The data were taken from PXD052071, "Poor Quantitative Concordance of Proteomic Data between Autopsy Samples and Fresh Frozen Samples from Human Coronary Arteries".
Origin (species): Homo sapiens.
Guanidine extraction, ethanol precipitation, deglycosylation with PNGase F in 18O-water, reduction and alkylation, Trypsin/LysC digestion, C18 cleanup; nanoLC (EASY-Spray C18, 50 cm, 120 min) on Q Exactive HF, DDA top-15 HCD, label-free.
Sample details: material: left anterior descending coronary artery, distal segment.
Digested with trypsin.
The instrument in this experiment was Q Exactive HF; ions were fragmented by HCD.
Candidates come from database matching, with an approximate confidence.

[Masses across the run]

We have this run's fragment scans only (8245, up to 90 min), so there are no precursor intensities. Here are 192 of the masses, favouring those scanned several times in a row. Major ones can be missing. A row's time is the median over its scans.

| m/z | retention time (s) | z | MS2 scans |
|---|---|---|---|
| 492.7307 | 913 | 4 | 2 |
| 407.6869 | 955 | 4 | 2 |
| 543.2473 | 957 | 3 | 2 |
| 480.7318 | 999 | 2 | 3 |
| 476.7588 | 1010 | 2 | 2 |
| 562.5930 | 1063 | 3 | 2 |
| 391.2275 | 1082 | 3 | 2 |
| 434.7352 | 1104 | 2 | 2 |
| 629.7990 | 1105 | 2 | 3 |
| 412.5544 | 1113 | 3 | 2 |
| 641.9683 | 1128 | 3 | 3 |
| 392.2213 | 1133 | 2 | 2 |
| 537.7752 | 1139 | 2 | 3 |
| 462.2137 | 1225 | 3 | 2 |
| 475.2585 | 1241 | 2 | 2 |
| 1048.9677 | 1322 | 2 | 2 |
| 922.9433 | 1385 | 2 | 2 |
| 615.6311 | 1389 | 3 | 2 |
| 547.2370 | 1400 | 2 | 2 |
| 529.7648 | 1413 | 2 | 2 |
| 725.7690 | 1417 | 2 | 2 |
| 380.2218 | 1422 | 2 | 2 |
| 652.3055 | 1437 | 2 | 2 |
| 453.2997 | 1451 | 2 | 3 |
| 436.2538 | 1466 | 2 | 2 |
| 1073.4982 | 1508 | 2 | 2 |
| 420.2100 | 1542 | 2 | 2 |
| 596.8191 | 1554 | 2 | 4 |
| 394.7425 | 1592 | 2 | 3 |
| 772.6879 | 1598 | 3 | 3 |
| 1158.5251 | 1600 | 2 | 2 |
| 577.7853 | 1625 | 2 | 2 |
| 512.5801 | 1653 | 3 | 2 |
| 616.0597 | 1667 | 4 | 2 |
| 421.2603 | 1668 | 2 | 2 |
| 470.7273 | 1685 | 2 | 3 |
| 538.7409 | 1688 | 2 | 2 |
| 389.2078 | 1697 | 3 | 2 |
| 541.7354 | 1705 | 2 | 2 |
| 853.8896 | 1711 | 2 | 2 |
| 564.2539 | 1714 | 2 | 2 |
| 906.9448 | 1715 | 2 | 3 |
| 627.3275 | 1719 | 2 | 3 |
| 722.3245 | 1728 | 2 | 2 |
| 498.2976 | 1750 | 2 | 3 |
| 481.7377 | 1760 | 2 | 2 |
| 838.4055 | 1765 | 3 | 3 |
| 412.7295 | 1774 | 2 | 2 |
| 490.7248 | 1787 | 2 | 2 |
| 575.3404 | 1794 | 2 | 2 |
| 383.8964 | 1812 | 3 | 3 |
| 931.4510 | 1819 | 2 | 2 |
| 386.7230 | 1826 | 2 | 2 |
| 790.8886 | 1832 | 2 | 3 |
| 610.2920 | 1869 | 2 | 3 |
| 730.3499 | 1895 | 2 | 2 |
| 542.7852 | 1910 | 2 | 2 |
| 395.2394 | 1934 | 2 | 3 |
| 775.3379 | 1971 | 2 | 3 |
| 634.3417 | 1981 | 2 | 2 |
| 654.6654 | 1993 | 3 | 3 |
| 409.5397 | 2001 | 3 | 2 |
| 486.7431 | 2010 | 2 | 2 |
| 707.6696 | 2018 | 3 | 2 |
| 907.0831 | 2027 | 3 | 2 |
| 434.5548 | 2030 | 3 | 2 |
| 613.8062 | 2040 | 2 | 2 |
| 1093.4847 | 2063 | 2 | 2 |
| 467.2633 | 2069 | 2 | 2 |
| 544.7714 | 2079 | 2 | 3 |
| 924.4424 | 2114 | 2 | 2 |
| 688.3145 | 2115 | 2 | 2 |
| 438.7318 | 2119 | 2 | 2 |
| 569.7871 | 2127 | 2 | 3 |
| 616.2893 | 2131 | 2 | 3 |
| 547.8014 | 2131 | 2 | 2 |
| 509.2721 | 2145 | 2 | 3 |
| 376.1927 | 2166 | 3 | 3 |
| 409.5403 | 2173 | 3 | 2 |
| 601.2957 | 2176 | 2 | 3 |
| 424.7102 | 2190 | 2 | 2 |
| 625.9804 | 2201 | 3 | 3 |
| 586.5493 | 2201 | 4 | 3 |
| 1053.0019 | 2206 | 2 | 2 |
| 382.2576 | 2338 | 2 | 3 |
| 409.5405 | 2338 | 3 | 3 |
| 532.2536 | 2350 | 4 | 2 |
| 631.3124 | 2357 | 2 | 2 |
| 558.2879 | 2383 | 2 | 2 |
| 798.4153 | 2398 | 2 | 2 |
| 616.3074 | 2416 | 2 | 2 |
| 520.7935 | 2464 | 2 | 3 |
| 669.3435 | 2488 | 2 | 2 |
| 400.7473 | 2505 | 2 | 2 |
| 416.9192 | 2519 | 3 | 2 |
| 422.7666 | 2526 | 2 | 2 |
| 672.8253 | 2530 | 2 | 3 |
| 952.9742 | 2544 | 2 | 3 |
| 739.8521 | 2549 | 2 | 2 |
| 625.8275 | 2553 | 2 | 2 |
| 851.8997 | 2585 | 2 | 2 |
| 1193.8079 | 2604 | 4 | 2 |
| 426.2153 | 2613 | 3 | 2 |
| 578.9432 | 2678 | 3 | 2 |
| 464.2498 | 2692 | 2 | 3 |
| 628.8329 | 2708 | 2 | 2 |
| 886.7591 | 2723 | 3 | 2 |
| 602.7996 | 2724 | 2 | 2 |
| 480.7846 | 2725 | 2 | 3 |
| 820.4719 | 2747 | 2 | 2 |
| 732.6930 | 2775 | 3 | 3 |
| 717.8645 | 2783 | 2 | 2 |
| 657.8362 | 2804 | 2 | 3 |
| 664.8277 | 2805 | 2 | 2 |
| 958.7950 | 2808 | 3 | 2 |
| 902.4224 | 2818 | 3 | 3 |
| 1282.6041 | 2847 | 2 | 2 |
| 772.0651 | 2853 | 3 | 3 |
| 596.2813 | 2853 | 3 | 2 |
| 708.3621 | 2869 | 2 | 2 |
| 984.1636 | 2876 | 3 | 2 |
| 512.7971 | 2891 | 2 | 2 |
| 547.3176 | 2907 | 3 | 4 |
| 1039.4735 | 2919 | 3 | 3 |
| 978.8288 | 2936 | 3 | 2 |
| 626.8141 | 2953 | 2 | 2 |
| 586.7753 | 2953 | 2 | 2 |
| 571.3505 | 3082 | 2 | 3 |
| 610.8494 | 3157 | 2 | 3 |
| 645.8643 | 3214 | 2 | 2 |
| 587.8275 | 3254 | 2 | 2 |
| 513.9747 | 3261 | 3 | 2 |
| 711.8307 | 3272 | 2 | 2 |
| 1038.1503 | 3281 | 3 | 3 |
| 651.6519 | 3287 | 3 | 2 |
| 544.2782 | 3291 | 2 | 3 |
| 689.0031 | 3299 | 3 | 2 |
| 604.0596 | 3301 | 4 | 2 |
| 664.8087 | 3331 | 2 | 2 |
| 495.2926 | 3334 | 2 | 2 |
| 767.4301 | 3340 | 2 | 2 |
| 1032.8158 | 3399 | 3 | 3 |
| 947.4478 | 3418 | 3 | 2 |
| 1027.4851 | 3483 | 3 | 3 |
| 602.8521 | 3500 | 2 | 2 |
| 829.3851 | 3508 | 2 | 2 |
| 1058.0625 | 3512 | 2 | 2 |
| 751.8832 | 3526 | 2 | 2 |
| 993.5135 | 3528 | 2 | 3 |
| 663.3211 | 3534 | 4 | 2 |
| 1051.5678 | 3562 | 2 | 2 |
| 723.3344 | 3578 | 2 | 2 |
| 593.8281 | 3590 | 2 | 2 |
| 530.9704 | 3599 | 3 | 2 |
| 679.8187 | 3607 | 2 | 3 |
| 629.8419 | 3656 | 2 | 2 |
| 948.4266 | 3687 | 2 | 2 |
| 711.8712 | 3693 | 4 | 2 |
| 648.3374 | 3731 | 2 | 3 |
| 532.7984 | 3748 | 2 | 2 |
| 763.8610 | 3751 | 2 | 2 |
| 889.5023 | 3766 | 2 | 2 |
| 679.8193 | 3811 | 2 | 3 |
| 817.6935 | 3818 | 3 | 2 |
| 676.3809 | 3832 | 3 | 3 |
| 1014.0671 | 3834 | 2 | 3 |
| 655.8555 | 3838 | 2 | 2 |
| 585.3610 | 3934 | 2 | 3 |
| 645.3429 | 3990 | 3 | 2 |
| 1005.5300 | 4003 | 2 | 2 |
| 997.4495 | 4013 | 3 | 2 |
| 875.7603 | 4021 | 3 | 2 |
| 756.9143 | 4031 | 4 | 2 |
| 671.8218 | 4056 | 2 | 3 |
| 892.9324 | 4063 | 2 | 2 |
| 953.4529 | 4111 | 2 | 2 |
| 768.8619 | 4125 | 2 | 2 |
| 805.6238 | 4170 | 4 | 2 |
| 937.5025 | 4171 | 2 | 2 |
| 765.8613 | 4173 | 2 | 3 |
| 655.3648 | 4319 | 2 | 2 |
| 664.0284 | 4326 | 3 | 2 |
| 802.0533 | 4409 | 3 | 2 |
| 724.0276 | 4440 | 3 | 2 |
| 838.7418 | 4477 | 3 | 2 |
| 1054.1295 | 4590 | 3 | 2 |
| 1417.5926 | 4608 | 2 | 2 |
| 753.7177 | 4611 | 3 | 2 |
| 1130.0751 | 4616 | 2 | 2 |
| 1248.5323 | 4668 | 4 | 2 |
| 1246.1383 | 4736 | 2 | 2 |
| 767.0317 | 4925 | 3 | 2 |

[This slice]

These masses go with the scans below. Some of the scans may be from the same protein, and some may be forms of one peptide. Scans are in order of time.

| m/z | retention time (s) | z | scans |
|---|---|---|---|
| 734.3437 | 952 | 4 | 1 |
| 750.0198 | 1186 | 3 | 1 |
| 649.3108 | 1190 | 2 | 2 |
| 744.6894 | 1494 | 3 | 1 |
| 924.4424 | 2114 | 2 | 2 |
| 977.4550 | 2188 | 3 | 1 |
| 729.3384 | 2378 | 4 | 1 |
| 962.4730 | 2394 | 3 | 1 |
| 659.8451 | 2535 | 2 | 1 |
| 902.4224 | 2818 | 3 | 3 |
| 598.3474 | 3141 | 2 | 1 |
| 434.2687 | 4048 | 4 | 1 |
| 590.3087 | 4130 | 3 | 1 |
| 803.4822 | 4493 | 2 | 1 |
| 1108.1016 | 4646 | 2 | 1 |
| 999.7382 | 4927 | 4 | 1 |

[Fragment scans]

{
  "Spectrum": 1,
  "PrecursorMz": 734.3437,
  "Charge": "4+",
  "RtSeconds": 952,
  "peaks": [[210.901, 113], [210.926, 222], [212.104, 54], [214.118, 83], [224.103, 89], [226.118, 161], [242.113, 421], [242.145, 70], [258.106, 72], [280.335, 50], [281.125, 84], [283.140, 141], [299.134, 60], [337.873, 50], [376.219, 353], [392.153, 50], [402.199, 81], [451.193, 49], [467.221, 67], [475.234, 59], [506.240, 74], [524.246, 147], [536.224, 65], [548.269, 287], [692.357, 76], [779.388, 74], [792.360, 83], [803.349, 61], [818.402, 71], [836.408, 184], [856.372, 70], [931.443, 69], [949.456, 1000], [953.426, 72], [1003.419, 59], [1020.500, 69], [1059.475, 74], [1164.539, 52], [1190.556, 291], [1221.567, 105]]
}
What each peak is: -
Interpretation: no confident match

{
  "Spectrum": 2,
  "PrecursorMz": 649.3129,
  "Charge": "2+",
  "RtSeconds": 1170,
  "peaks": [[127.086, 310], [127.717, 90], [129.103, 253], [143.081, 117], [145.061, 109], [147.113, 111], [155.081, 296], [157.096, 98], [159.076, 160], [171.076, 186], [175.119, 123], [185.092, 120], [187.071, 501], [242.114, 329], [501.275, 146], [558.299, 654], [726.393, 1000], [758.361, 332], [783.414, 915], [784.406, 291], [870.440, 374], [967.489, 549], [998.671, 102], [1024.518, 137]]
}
What each peak is:
int(GP-CO): 127.09
int(SG): 145.06
int(GP): 155.08
int(PS-CO): 157.10
a2: 159.08
y1: 175.12
int(PS): 185.09
b2: 187.07
int(SGP): 242.11
y5: 501.28
y6: 558.30
y8: 726.39
y9: 783.41
y10: 870.44
y11: 967.49
y12: 1024.52
Interpretation: GESGPSGPAGPTGAR
Conf.: 99%
Also possible: none close
Source protein: Collagen alpha-1(I) chain (COL1A1, P02452)

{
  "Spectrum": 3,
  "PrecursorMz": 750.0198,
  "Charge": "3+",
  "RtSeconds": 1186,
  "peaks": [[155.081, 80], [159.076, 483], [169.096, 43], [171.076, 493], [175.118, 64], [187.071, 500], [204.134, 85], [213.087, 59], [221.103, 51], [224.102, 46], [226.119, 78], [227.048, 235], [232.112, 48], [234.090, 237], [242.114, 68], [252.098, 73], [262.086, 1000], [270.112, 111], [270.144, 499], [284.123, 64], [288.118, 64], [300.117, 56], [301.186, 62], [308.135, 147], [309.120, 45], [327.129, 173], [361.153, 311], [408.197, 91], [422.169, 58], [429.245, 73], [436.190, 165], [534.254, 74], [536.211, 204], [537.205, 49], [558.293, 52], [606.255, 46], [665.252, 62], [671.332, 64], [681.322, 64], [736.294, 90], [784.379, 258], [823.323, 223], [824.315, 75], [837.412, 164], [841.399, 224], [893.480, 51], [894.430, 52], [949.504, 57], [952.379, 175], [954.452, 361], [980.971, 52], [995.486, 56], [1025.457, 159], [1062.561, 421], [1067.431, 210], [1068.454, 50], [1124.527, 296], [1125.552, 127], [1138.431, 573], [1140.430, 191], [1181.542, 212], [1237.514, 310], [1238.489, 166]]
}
What each peak is:
a2: 159.08
b2: 187.07
int(GPA): 226.12
b3-H2O: 270.11
int(VGP(ox)): 270.14
int(GP(ox)P(ox)): 284.12
b3: 288.12
int(P(ox)GE): 300.12
b4-H2O: 327.13
y11++: 534.25
y6: 558.29
y7: 671.33
y8: 784.38
y9: 841.40
y10: 954.45
y21++: 980.97
b11: 1025.46
b12: 1124.53
b13: 1181.54
Interpretation: GETGPAGRP(ox)GEVGP(ox)P(ox)GP(ox)P(ox)GPAGEK
Conf.: 35%
Also possible: none close
Source protein: Collagen alpha-1(I) chain (COL1A1, P02452), if the peptide is right

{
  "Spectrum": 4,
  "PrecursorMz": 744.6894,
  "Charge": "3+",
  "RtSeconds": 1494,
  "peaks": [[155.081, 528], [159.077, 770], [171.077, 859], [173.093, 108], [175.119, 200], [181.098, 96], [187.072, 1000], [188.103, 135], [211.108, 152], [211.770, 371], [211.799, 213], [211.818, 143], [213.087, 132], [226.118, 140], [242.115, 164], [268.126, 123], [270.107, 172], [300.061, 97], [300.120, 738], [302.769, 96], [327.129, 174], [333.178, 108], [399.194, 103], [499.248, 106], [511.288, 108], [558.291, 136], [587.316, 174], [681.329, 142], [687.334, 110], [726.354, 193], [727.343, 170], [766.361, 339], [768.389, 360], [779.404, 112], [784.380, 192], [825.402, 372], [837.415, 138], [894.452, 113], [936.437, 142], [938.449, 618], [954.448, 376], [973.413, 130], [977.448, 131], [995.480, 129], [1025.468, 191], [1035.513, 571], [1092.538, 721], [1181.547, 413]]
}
What each peak is:
a2: 159.08
b2: 187.07
int(GPA): 226.12
b3-H2O: 270.11
int(P(ox)GE): 300.12
b4-H2O: 327.13
y3: 333.18
y6: 558.29
b8: 726.35
y8: 768.39
y9: 825.40
y10: 938.45
b11: 1025.47
b13: 1181.55
Interpretation: GETGPAGRP(ox)GEVGP(ox)P(ox)GPP(ox)GPAGEK
Conf.: 25%
Also possible: GETGPAGRP(ox)GEVGPP(ox)GPP(ox)GP(ox)AGEK (confidence 10%)
Same sequence; the site is what is uncertain.
Source protein: Collagen alpha-1(I) chain (COL1A1, P02452), if the peptide is right

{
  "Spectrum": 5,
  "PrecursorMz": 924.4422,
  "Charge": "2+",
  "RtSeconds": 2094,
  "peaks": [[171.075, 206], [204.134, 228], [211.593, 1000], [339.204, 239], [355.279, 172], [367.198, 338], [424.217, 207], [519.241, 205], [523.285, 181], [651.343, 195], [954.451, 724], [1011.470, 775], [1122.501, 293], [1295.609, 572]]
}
What each peak is:
int(P(ox)G): 171.08
y2: 204.13
int(P(ox)GPV): 367.20
int(P(ox)GPVG): 424.22
y5: 519.24
int(P(ox)GPVGV): 523.29
y10: 954.45
y11: 1011.47
y12-NH3: 1122.50
y14: 1295.61
Interpretation: GEP(ox)GPVGVQGPP(ox)GPAGEEGK
Conf.: 30%
Also possible: none close
Source protein: Collagen alpha-1(I) chain (COL1A1, P02452), if the peptide is right

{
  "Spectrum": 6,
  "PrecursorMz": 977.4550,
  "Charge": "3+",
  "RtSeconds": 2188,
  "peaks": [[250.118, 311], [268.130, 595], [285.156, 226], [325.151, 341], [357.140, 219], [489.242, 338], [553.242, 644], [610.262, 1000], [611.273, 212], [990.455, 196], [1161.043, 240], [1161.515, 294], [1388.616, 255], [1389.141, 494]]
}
What each peak is:
b3-H2O: 250.12
b3: 268.13
b4: 325.15
y5: 489.24
b6: 553.24
b7: 610.26
b11: 990.46
y25++: 1161.04
y30++: 1388.62
Interpretation: GPP(ox)GPMGP(ox)PGLAGPP(ox)GESGREGAP(ox)GAEGSP(ox)GR
Conf.: 10%
Also possible: GPP(ox)GPMGPP(ox)GLAGP(ox)P(ox)GESGREGAPGAEGSP(ox)GR (confidence 10%); GPP(ox)GPMGPPGLAGP(ox)P(ox)GESGREGAP(ox)GAEGSP(ox)GR (confidence 10%); GPP(ox)GPMGP(ox)P(ox)GLAGPP(ox)GESGREGAPGAEGSP(ox)GR (confidence 10%)
Same sequence; the site is what is uncertain.
Source protein: Collagen alpha-1(I) chain (COL1A1, P02452), if the peptide is right

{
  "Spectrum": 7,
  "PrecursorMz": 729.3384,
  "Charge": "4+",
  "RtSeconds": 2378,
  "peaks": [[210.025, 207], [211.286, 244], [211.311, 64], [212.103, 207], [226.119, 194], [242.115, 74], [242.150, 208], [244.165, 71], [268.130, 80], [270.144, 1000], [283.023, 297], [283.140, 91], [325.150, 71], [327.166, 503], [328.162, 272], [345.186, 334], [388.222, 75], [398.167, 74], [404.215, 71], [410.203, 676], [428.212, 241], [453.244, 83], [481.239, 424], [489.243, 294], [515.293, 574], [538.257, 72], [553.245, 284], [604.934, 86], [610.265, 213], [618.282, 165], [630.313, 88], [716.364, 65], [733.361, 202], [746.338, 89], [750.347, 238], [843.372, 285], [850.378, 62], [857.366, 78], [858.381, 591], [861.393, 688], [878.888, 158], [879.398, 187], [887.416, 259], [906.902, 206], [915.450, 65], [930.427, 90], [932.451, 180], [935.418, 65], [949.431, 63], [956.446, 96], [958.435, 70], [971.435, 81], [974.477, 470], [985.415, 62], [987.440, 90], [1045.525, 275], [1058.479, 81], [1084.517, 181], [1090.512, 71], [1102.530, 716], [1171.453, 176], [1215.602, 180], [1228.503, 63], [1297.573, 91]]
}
What each peak is:
int(AGP): 226.12
int(GAP(ox)): 242.12
int(GLA): 242.15
b3: 268.13
b4: 325.15
y3-NH3: 328.16
y3: 345.19
y5: 489.24
b6: 553.25
y19+++: 604.93
b7: 610.27
y6: 618.28
y8: 746.34
b10-H2O: 843.37
y18++: 858.38
b10: 861.39
y19++: 906.90
y10: 930.43
y20++: 935.42
b11: 974.48
y11: 987.44
b12: 1045.53
b13-H2O: 1084.52
b13: 1102.53
Interpretation: GP(ox)PGPMGPPGLAGPP(ox)GESGREGAP(ox)GAEGSP(ox)GR
Conf.: 35%
Also possible: none close
Source protein: Collagen alpha-1(I) chain (COL1A1, P02452), if the peptide is right

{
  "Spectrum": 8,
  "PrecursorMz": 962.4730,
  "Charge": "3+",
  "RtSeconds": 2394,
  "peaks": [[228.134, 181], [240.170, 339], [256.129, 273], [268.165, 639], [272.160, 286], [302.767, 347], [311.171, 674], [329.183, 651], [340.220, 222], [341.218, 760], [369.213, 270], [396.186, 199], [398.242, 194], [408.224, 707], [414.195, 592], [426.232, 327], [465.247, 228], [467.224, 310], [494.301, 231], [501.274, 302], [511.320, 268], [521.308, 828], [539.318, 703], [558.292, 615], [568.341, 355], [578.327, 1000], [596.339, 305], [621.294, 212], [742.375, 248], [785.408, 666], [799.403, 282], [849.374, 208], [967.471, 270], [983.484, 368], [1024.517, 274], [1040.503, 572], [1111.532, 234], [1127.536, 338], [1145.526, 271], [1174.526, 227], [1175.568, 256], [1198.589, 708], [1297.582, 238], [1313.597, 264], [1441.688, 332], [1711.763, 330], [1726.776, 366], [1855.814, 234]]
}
What each peak is:
int(TGP): 256.13
int(GPI): 268.17
b3: 272.16
b4-H2O: 311.17
b4: 329.18
int(LTGP): 369.21
int(P(ox)GPAG): 396.19
b5-H2O: 408.22
int(P(ox)GDK): 414.20
b5: 426.23
int(P(ox)GPAGA): 467.22
y5: 501.27
a6: 511.32
b6-H2O: 521.31
b6: 539.32
y6: 558.29
a7: 568.34
b7-H2O: 578.33
b7: 596.34
y8: 742.38
y9: 799.40
y11: 983.48
y12: 1040.50
y13: 1127.54
y26++: 1145.53
y15: 1313.60
y16: 1441.69
y19: 1726.78
Interpretation: GLTGPIGPP(ox)GPAGAP(ox)GDKGESGPSGP(ox)AGPTGAR
Conf.: 35%
Also possible: none close
Source protein: Collagen alpha-1(I) chain (COL1A1, P02452), if the peptide is right

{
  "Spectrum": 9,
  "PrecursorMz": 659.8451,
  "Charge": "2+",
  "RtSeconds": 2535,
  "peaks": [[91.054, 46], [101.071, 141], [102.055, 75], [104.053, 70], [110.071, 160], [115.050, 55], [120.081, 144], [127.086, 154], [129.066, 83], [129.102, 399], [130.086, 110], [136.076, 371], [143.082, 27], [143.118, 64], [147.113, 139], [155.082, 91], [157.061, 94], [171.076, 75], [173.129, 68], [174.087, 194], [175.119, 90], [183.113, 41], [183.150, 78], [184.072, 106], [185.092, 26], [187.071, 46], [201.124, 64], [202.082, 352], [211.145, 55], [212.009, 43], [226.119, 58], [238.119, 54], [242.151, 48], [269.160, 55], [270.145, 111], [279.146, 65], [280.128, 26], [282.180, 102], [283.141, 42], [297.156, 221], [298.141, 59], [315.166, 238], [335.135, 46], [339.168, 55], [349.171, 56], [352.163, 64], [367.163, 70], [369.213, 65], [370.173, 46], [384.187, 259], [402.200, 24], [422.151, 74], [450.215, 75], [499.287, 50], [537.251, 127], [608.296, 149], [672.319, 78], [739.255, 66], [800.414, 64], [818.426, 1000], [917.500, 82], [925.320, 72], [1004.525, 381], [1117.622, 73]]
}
What each peak is:
y1-H2O: 129.10
y1-NH3: 130.09
y1: 147.11
int(SI-CO): 173.13
a2: 174.09
int(SI-H2O): 183.11
int(PI-CO): 183.15
b2-H2O: 184.07
int(SI): 201.12
b2: 202.08
int(PI): 211.15
int(PIA): 282.18
b3-H2O: 297.16
b3-NH3: 298.14
b3: 315.17
y3: 349.17
int(PIAS): 369.21
b4-H2O: 384.19
b4: 402.20
y4: 450.22
y5: 537.25
y8-H2O: 800.41
y8: 818.43
y9: 917.50
y10: 1004.53
Interpretation: NSISVPIASTSDK
Conf.: 99%
Also possible: none close
Source protein: Perilipin-1 (PLIN1, O60240)

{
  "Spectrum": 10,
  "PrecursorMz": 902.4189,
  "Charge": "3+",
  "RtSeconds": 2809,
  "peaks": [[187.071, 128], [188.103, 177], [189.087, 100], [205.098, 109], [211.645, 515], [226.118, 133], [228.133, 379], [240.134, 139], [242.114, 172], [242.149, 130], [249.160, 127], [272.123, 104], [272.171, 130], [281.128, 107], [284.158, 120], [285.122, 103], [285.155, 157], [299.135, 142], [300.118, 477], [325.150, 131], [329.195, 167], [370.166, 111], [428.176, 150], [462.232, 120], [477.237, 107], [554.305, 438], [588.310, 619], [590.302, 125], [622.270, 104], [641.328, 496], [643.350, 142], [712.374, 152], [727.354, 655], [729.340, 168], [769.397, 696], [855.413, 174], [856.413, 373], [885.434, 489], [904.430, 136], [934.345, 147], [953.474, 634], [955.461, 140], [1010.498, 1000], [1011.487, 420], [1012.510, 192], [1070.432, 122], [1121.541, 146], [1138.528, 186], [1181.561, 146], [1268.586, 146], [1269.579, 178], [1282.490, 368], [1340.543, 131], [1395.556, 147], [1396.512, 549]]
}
What each peak is:
int(GE): 187.07
b2: 205.10
int(GPA): 226.12
int(GPS): 242.11
int(LQ): 242.15
y2: 272.17
int(GPSG): 299.14
int(P(ox)GE): 300.12
int(GPP(ox)G): 325.15
y3: 329.20
int(P(ox)GEQ): 428.18
b5: 462.23
y11++: 477.24
y6: 554.31
b6: 590.30
y7: 641.33
y8: 712.37
b8-NH3: 727.35
y9: 769.40
y10: 856.41
y11: 953.47
y12: 1010.50
b11: 1011.49
y13-NH3: 1121.54
b13: 1181.56
b14: 1268.59
b14 isotope: 1269.58
Interpretation: GFSGLQGPP(ox)GPP(ox)GSP(ox)GEQGPSGASGPAGPR
Conf.: 60%
Also possible: none close
Source protein: Collagen alpha-1(I) chain (COL1A1, P02452), if the peptide is right

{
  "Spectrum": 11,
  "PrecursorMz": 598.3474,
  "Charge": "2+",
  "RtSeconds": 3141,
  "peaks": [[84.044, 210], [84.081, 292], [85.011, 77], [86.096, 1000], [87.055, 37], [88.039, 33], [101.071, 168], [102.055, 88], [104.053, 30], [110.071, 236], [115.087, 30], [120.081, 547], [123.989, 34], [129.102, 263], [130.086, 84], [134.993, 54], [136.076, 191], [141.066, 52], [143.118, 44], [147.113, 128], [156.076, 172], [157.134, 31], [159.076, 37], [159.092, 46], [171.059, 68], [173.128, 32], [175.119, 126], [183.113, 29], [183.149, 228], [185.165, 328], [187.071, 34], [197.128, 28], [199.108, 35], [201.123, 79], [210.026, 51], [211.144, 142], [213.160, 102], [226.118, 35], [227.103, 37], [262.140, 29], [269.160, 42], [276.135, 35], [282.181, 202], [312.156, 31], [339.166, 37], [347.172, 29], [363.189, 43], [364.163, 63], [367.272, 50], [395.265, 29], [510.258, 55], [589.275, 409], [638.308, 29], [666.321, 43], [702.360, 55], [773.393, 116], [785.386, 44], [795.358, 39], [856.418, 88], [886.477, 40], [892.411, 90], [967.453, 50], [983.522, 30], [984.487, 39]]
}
What each peak is:
Imm-Q-NH3: 84.04
Imm-K-NH3: 84.08
Imm-L/I: 86.10
Imm-Q: 101.07
y1-H2O: 129.10
y1-NH3: 130.09
y1: 147.11
a2: 185.17
b2: 213.16
int(PLA): 282.18
y3: 364.16
int(IPLA): 395.27
y5: 589.28
y6: 702.36
y7: 773.39
y8: 886.48
y9: 983.52
Interpretation: VIPLAIPQC(cam)GK
Conf.: 99%
Also possible: none close
Source protein: Alcohol dehydrogenase 1A (ADH1A, P07327)
Further peaks fit a co-eluting peptide: LVQAFQFTDK (2+), giving y2 262.14, y3 363.19, y4 510.26, y5 638.31, y7 856.42

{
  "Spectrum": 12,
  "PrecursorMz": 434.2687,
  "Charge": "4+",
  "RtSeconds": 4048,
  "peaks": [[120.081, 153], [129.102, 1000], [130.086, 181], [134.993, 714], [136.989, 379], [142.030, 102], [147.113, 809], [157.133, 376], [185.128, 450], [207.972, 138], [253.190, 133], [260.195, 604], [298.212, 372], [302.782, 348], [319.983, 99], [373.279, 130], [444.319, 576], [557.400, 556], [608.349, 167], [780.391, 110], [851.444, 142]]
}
What each peak is:
y1-H2O: 129.10
y1-NH3: 130.09
y1: 147.11
int(AL-CO): 157.13
int(AL): 185.13
y2: 260.20
int(LAL): 298.21
y3: 373.28
y4: 444.32
y5: 557.40
b6: 608.35
Interpretation: KALTGHLEEVVLALLK
Conf.: 90%
Also possible: none close
Source protein: Annexin A1 (ANXA1, P04083)

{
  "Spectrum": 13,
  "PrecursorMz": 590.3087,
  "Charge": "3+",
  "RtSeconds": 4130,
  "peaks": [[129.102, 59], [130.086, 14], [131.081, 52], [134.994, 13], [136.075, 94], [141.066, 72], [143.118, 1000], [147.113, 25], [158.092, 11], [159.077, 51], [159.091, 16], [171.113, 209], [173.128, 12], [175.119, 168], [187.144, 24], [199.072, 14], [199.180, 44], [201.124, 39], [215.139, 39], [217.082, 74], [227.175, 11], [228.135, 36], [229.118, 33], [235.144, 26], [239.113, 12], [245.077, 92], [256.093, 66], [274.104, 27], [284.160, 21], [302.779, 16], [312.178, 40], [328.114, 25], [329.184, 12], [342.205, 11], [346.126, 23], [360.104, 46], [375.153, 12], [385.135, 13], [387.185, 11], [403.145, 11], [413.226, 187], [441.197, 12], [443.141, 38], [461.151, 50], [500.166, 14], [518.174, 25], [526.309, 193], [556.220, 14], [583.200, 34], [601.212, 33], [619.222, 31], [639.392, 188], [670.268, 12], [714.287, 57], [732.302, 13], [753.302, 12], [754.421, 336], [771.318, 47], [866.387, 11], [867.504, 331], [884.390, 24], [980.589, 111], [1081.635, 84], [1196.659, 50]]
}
What each peak is:
int(GT-CO): 131.08
int(GT-H2O): 141.07
a2: 143.12
y1-NH3: 158.09
int(GT): 159.08
b2: 171.11
y1: 175.12
int(TI-CO): 187.14
int(TD-H2O): 199.07
int(II-CO): 199.18
int(ID-CO): 201.12
int(TI): 215.14
int(TD): 217.08
int(II): 227.18
b3: 228.14
int(ID): 229.12
int(TH): 239.11
int(DE): 245.08
int(GTD-H2O): 256.09
int(GTD): 274.10
y2: 312.18
int(TDE-H2O): 328.11
b4: 329.18
int(IID): 342.21
int(TDE): 346.13
int(DED): 360.10
int(LGTD): 387.19
int(GTDE): 403.15
y3: 413.23
int(TDED): 461.15
y4: 526.31
y5: 639.39
b7-H2O: 670.27
y6: 754.42
b8-H2O: 771.32
y7: 867.50
y8: 980.59
y9: 1081.64
y10: 1196.66
Interpretation: GLGTDEDTIIDIITHR
Conf.: 99%
Also possible: none close
Source protein: Annexin A6 (ANXA6, P08133)

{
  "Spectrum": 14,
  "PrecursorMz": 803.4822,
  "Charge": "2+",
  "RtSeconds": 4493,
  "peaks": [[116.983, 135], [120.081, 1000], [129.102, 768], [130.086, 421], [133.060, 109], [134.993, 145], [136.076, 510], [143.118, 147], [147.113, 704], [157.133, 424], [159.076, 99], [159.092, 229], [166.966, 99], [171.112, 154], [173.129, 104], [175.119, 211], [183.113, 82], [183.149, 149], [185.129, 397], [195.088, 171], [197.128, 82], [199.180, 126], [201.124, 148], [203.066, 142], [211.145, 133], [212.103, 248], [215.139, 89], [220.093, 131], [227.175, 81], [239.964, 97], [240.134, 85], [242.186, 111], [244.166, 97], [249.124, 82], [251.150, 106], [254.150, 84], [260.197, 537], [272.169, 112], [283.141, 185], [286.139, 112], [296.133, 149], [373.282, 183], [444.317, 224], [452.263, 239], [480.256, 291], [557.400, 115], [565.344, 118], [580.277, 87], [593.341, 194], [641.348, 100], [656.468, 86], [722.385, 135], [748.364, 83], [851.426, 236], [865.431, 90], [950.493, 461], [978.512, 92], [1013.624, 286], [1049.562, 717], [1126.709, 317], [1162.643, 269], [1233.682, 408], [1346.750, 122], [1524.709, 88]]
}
Compared with scan 12, this peptide measures about 128.10 Da lighter. Shared peaks include that scan's y1, y2, y3, y4 and y5. Moved by the same mass: that scan's b6 to 480.26 (b5 here).
What each peak is:
y1-H2O: 129.10
y1-NH3: 130.09
y1: 147.11
a2: 157.13
int(TG): 159.08
b2: 185.13
int(GH): 195.09
int(LT-H2O): 197.13
int(LL-CO): 199.18
int(LT): 215.14
int(LL): 227.18
y2-H2O: 242.19
int(HL): 251.15
y2: 260.20
int(TGH): 296.13
y3: 373.28
y4: 444.32
a5: 452.26
b5: 480.26
y5: 557.40
a6: 565.34
b6: 593.34
y6: 656.47
b7: 722.39
b8: 851.43
b9: 950.49
y9: 1013.62
b10: 1049.56
y10: 1126.71
b11: 1162.64
b12: 1233.68
Interpretation: ALTGHLEEVVLALLK
Conf.: 99%
Also possible: none close
Source protein: Annexin A1 (ANXA1, P04083)

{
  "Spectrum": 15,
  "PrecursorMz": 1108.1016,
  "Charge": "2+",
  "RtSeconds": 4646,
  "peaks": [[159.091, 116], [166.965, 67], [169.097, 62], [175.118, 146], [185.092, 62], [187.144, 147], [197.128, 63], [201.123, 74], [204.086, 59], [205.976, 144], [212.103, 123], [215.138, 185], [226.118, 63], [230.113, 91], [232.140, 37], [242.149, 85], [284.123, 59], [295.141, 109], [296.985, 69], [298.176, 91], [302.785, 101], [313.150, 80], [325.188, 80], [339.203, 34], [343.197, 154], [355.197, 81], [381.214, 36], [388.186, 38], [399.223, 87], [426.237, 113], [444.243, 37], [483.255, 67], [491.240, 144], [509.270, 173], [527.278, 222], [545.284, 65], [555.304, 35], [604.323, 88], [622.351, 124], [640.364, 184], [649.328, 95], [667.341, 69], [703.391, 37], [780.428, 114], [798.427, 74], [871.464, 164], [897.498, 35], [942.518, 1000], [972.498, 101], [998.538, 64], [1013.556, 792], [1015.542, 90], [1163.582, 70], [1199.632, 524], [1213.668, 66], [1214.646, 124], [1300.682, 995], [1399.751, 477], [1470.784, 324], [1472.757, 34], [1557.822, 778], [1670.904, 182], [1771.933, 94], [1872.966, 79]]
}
What each peak is:
Imm-W: 159.09
int(AP): 169.10
y1: 175.12
a2: 187.14
b2-H2O: 197.13
int(IS): 201.12
int(QT-H2O): 212.10
b2: 215.14
int(QT): 230.11
y2: 232.14
int(LQ): 242.15
b3-H2O: 325.19
int(PAAV): 339.20
b3: 343.20
b4-H2O: 426.24
b4: 444.24
y5: 491.24
b5-H2O: 527.28
y6: 604.32
b6-H2O: 640.36
y7: 703.39
b8-H2O: 798.43
b9-H2O: 897.50
y10: 942.52
y11: 1013.56
y12: 1199.63
y13: 1300.68
y14: 1399.75
y15: 1470.78
y16: 1557.82
y17: 1670.90
Interpretation: TLQTTISAVTWAPAAVLGMAGR
Conf.: 99%
Also possible: none close
Source protein: Perilipin-1 (PLIN1, O60240)

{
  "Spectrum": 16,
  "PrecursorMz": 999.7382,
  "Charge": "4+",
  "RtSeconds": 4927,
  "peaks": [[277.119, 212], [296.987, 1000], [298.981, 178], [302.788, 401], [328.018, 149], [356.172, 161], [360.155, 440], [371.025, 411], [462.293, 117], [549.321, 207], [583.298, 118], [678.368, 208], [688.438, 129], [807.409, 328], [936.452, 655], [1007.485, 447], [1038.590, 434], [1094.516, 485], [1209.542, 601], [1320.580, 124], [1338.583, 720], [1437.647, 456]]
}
What each peak is:
int(FE): 277.12
b3: 356.17
y4: 462.29
y5: 549.32
b5: 583.30
y6: 678.37
y7: 807.41
y8: 936.45
y9: 1007.49
y10: 1094.52
y11: 1209.54
y12-H2O: 1320.58
y12: 1338.58
y13: 1437.65
Interpretation: AHFNLDESGVLSLDRVESVFETLVEDSAEEESTLTK
Conf.: 90%
Also possible: none close
Source protein: Hypoxia up-regulated protein 1 (HYOU1, Q9Y4L1)

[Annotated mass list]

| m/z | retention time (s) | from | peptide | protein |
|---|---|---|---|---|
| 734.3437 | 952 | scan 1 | unknown | - |
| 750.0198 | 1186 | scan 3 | GETGPAGRP(ox)GEVGP(ox)P(ox)GP(ox)P(ox)GPAGEK (only a guess) | COL1A1, if the peptide is right |
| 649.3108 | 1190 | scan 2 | GESGPSGPAGPTGAR | COL1A1 |
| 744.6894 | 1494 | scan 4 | GETGPAGRP(ox)GEVGP(ox)P(ox)GPP(ox)GPAGEK (only a guess) | COL1A1, if the peptide is right |
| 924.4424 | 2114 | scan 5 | GEP(ox)GPVGVQGPP(ox)GPAGEEGK (only a guess) | COL1A1, if the peptide is right |
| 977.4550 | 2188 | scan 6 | GPP(ox)GPMGP(ox)PGLAGPP(ox)GESGREGAP(ox)GAEGSP(ox)GR (only a guess) | COL1A1, if the peptide is right |
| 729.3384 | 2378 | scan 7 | GP(ox)PGPMGPPGLAGPP(ox)GESGREGAP(ox)GAEGSP(ox)GR (only a guess) | COL1A1, if the peptide is right |
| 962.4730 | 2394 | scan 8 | GLTGPIGPP(ox)GPAGAP(ox)GDKGESGPSGP(ox)AGPTGAR (only a guess) | COL1A1, if the peptide is right |
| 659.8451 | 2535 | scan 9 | NSISVPIASTSDK | PLIN1 |
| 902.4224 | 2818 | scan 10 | GFSGLQGPP(ox)GPP(ox)GSP(ox)GEQGPSGASGPAGPR (uncertain) | COL1A1, if the peptide is right |
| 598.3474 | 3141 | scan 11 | VIPLAIPQC(cam)GK | ADH1A |
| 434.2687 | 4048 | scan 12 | KALTGHLEEVVLALLK | ANXA1 |
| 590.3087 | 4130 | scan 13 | GLGTDEDTIIDIITHR | ANXA6 |
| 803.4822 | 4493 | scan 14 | ALTGHLEEVVLALLK | ANXA1 |
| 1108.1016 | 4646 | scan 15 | TLQTTISAVTWAPAAVLGMAGR | PLIN1 |
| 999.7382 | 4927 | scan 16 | AHFNLDESGVLSLDRVESVFETLVEDSAEEESTLTK | HYOU1 |

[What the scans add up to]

- Scans 9 and 15: 2 peptides of Perilipin-1 (PLIN1, O60240). These scans cover residues 129-141 and 342-363 of its 522 residues.
- Scans 12 and 14: 2 peptides of Annexin A1 (ANXA1, P04083). These scans cover residues 98-113 of its 346 residues.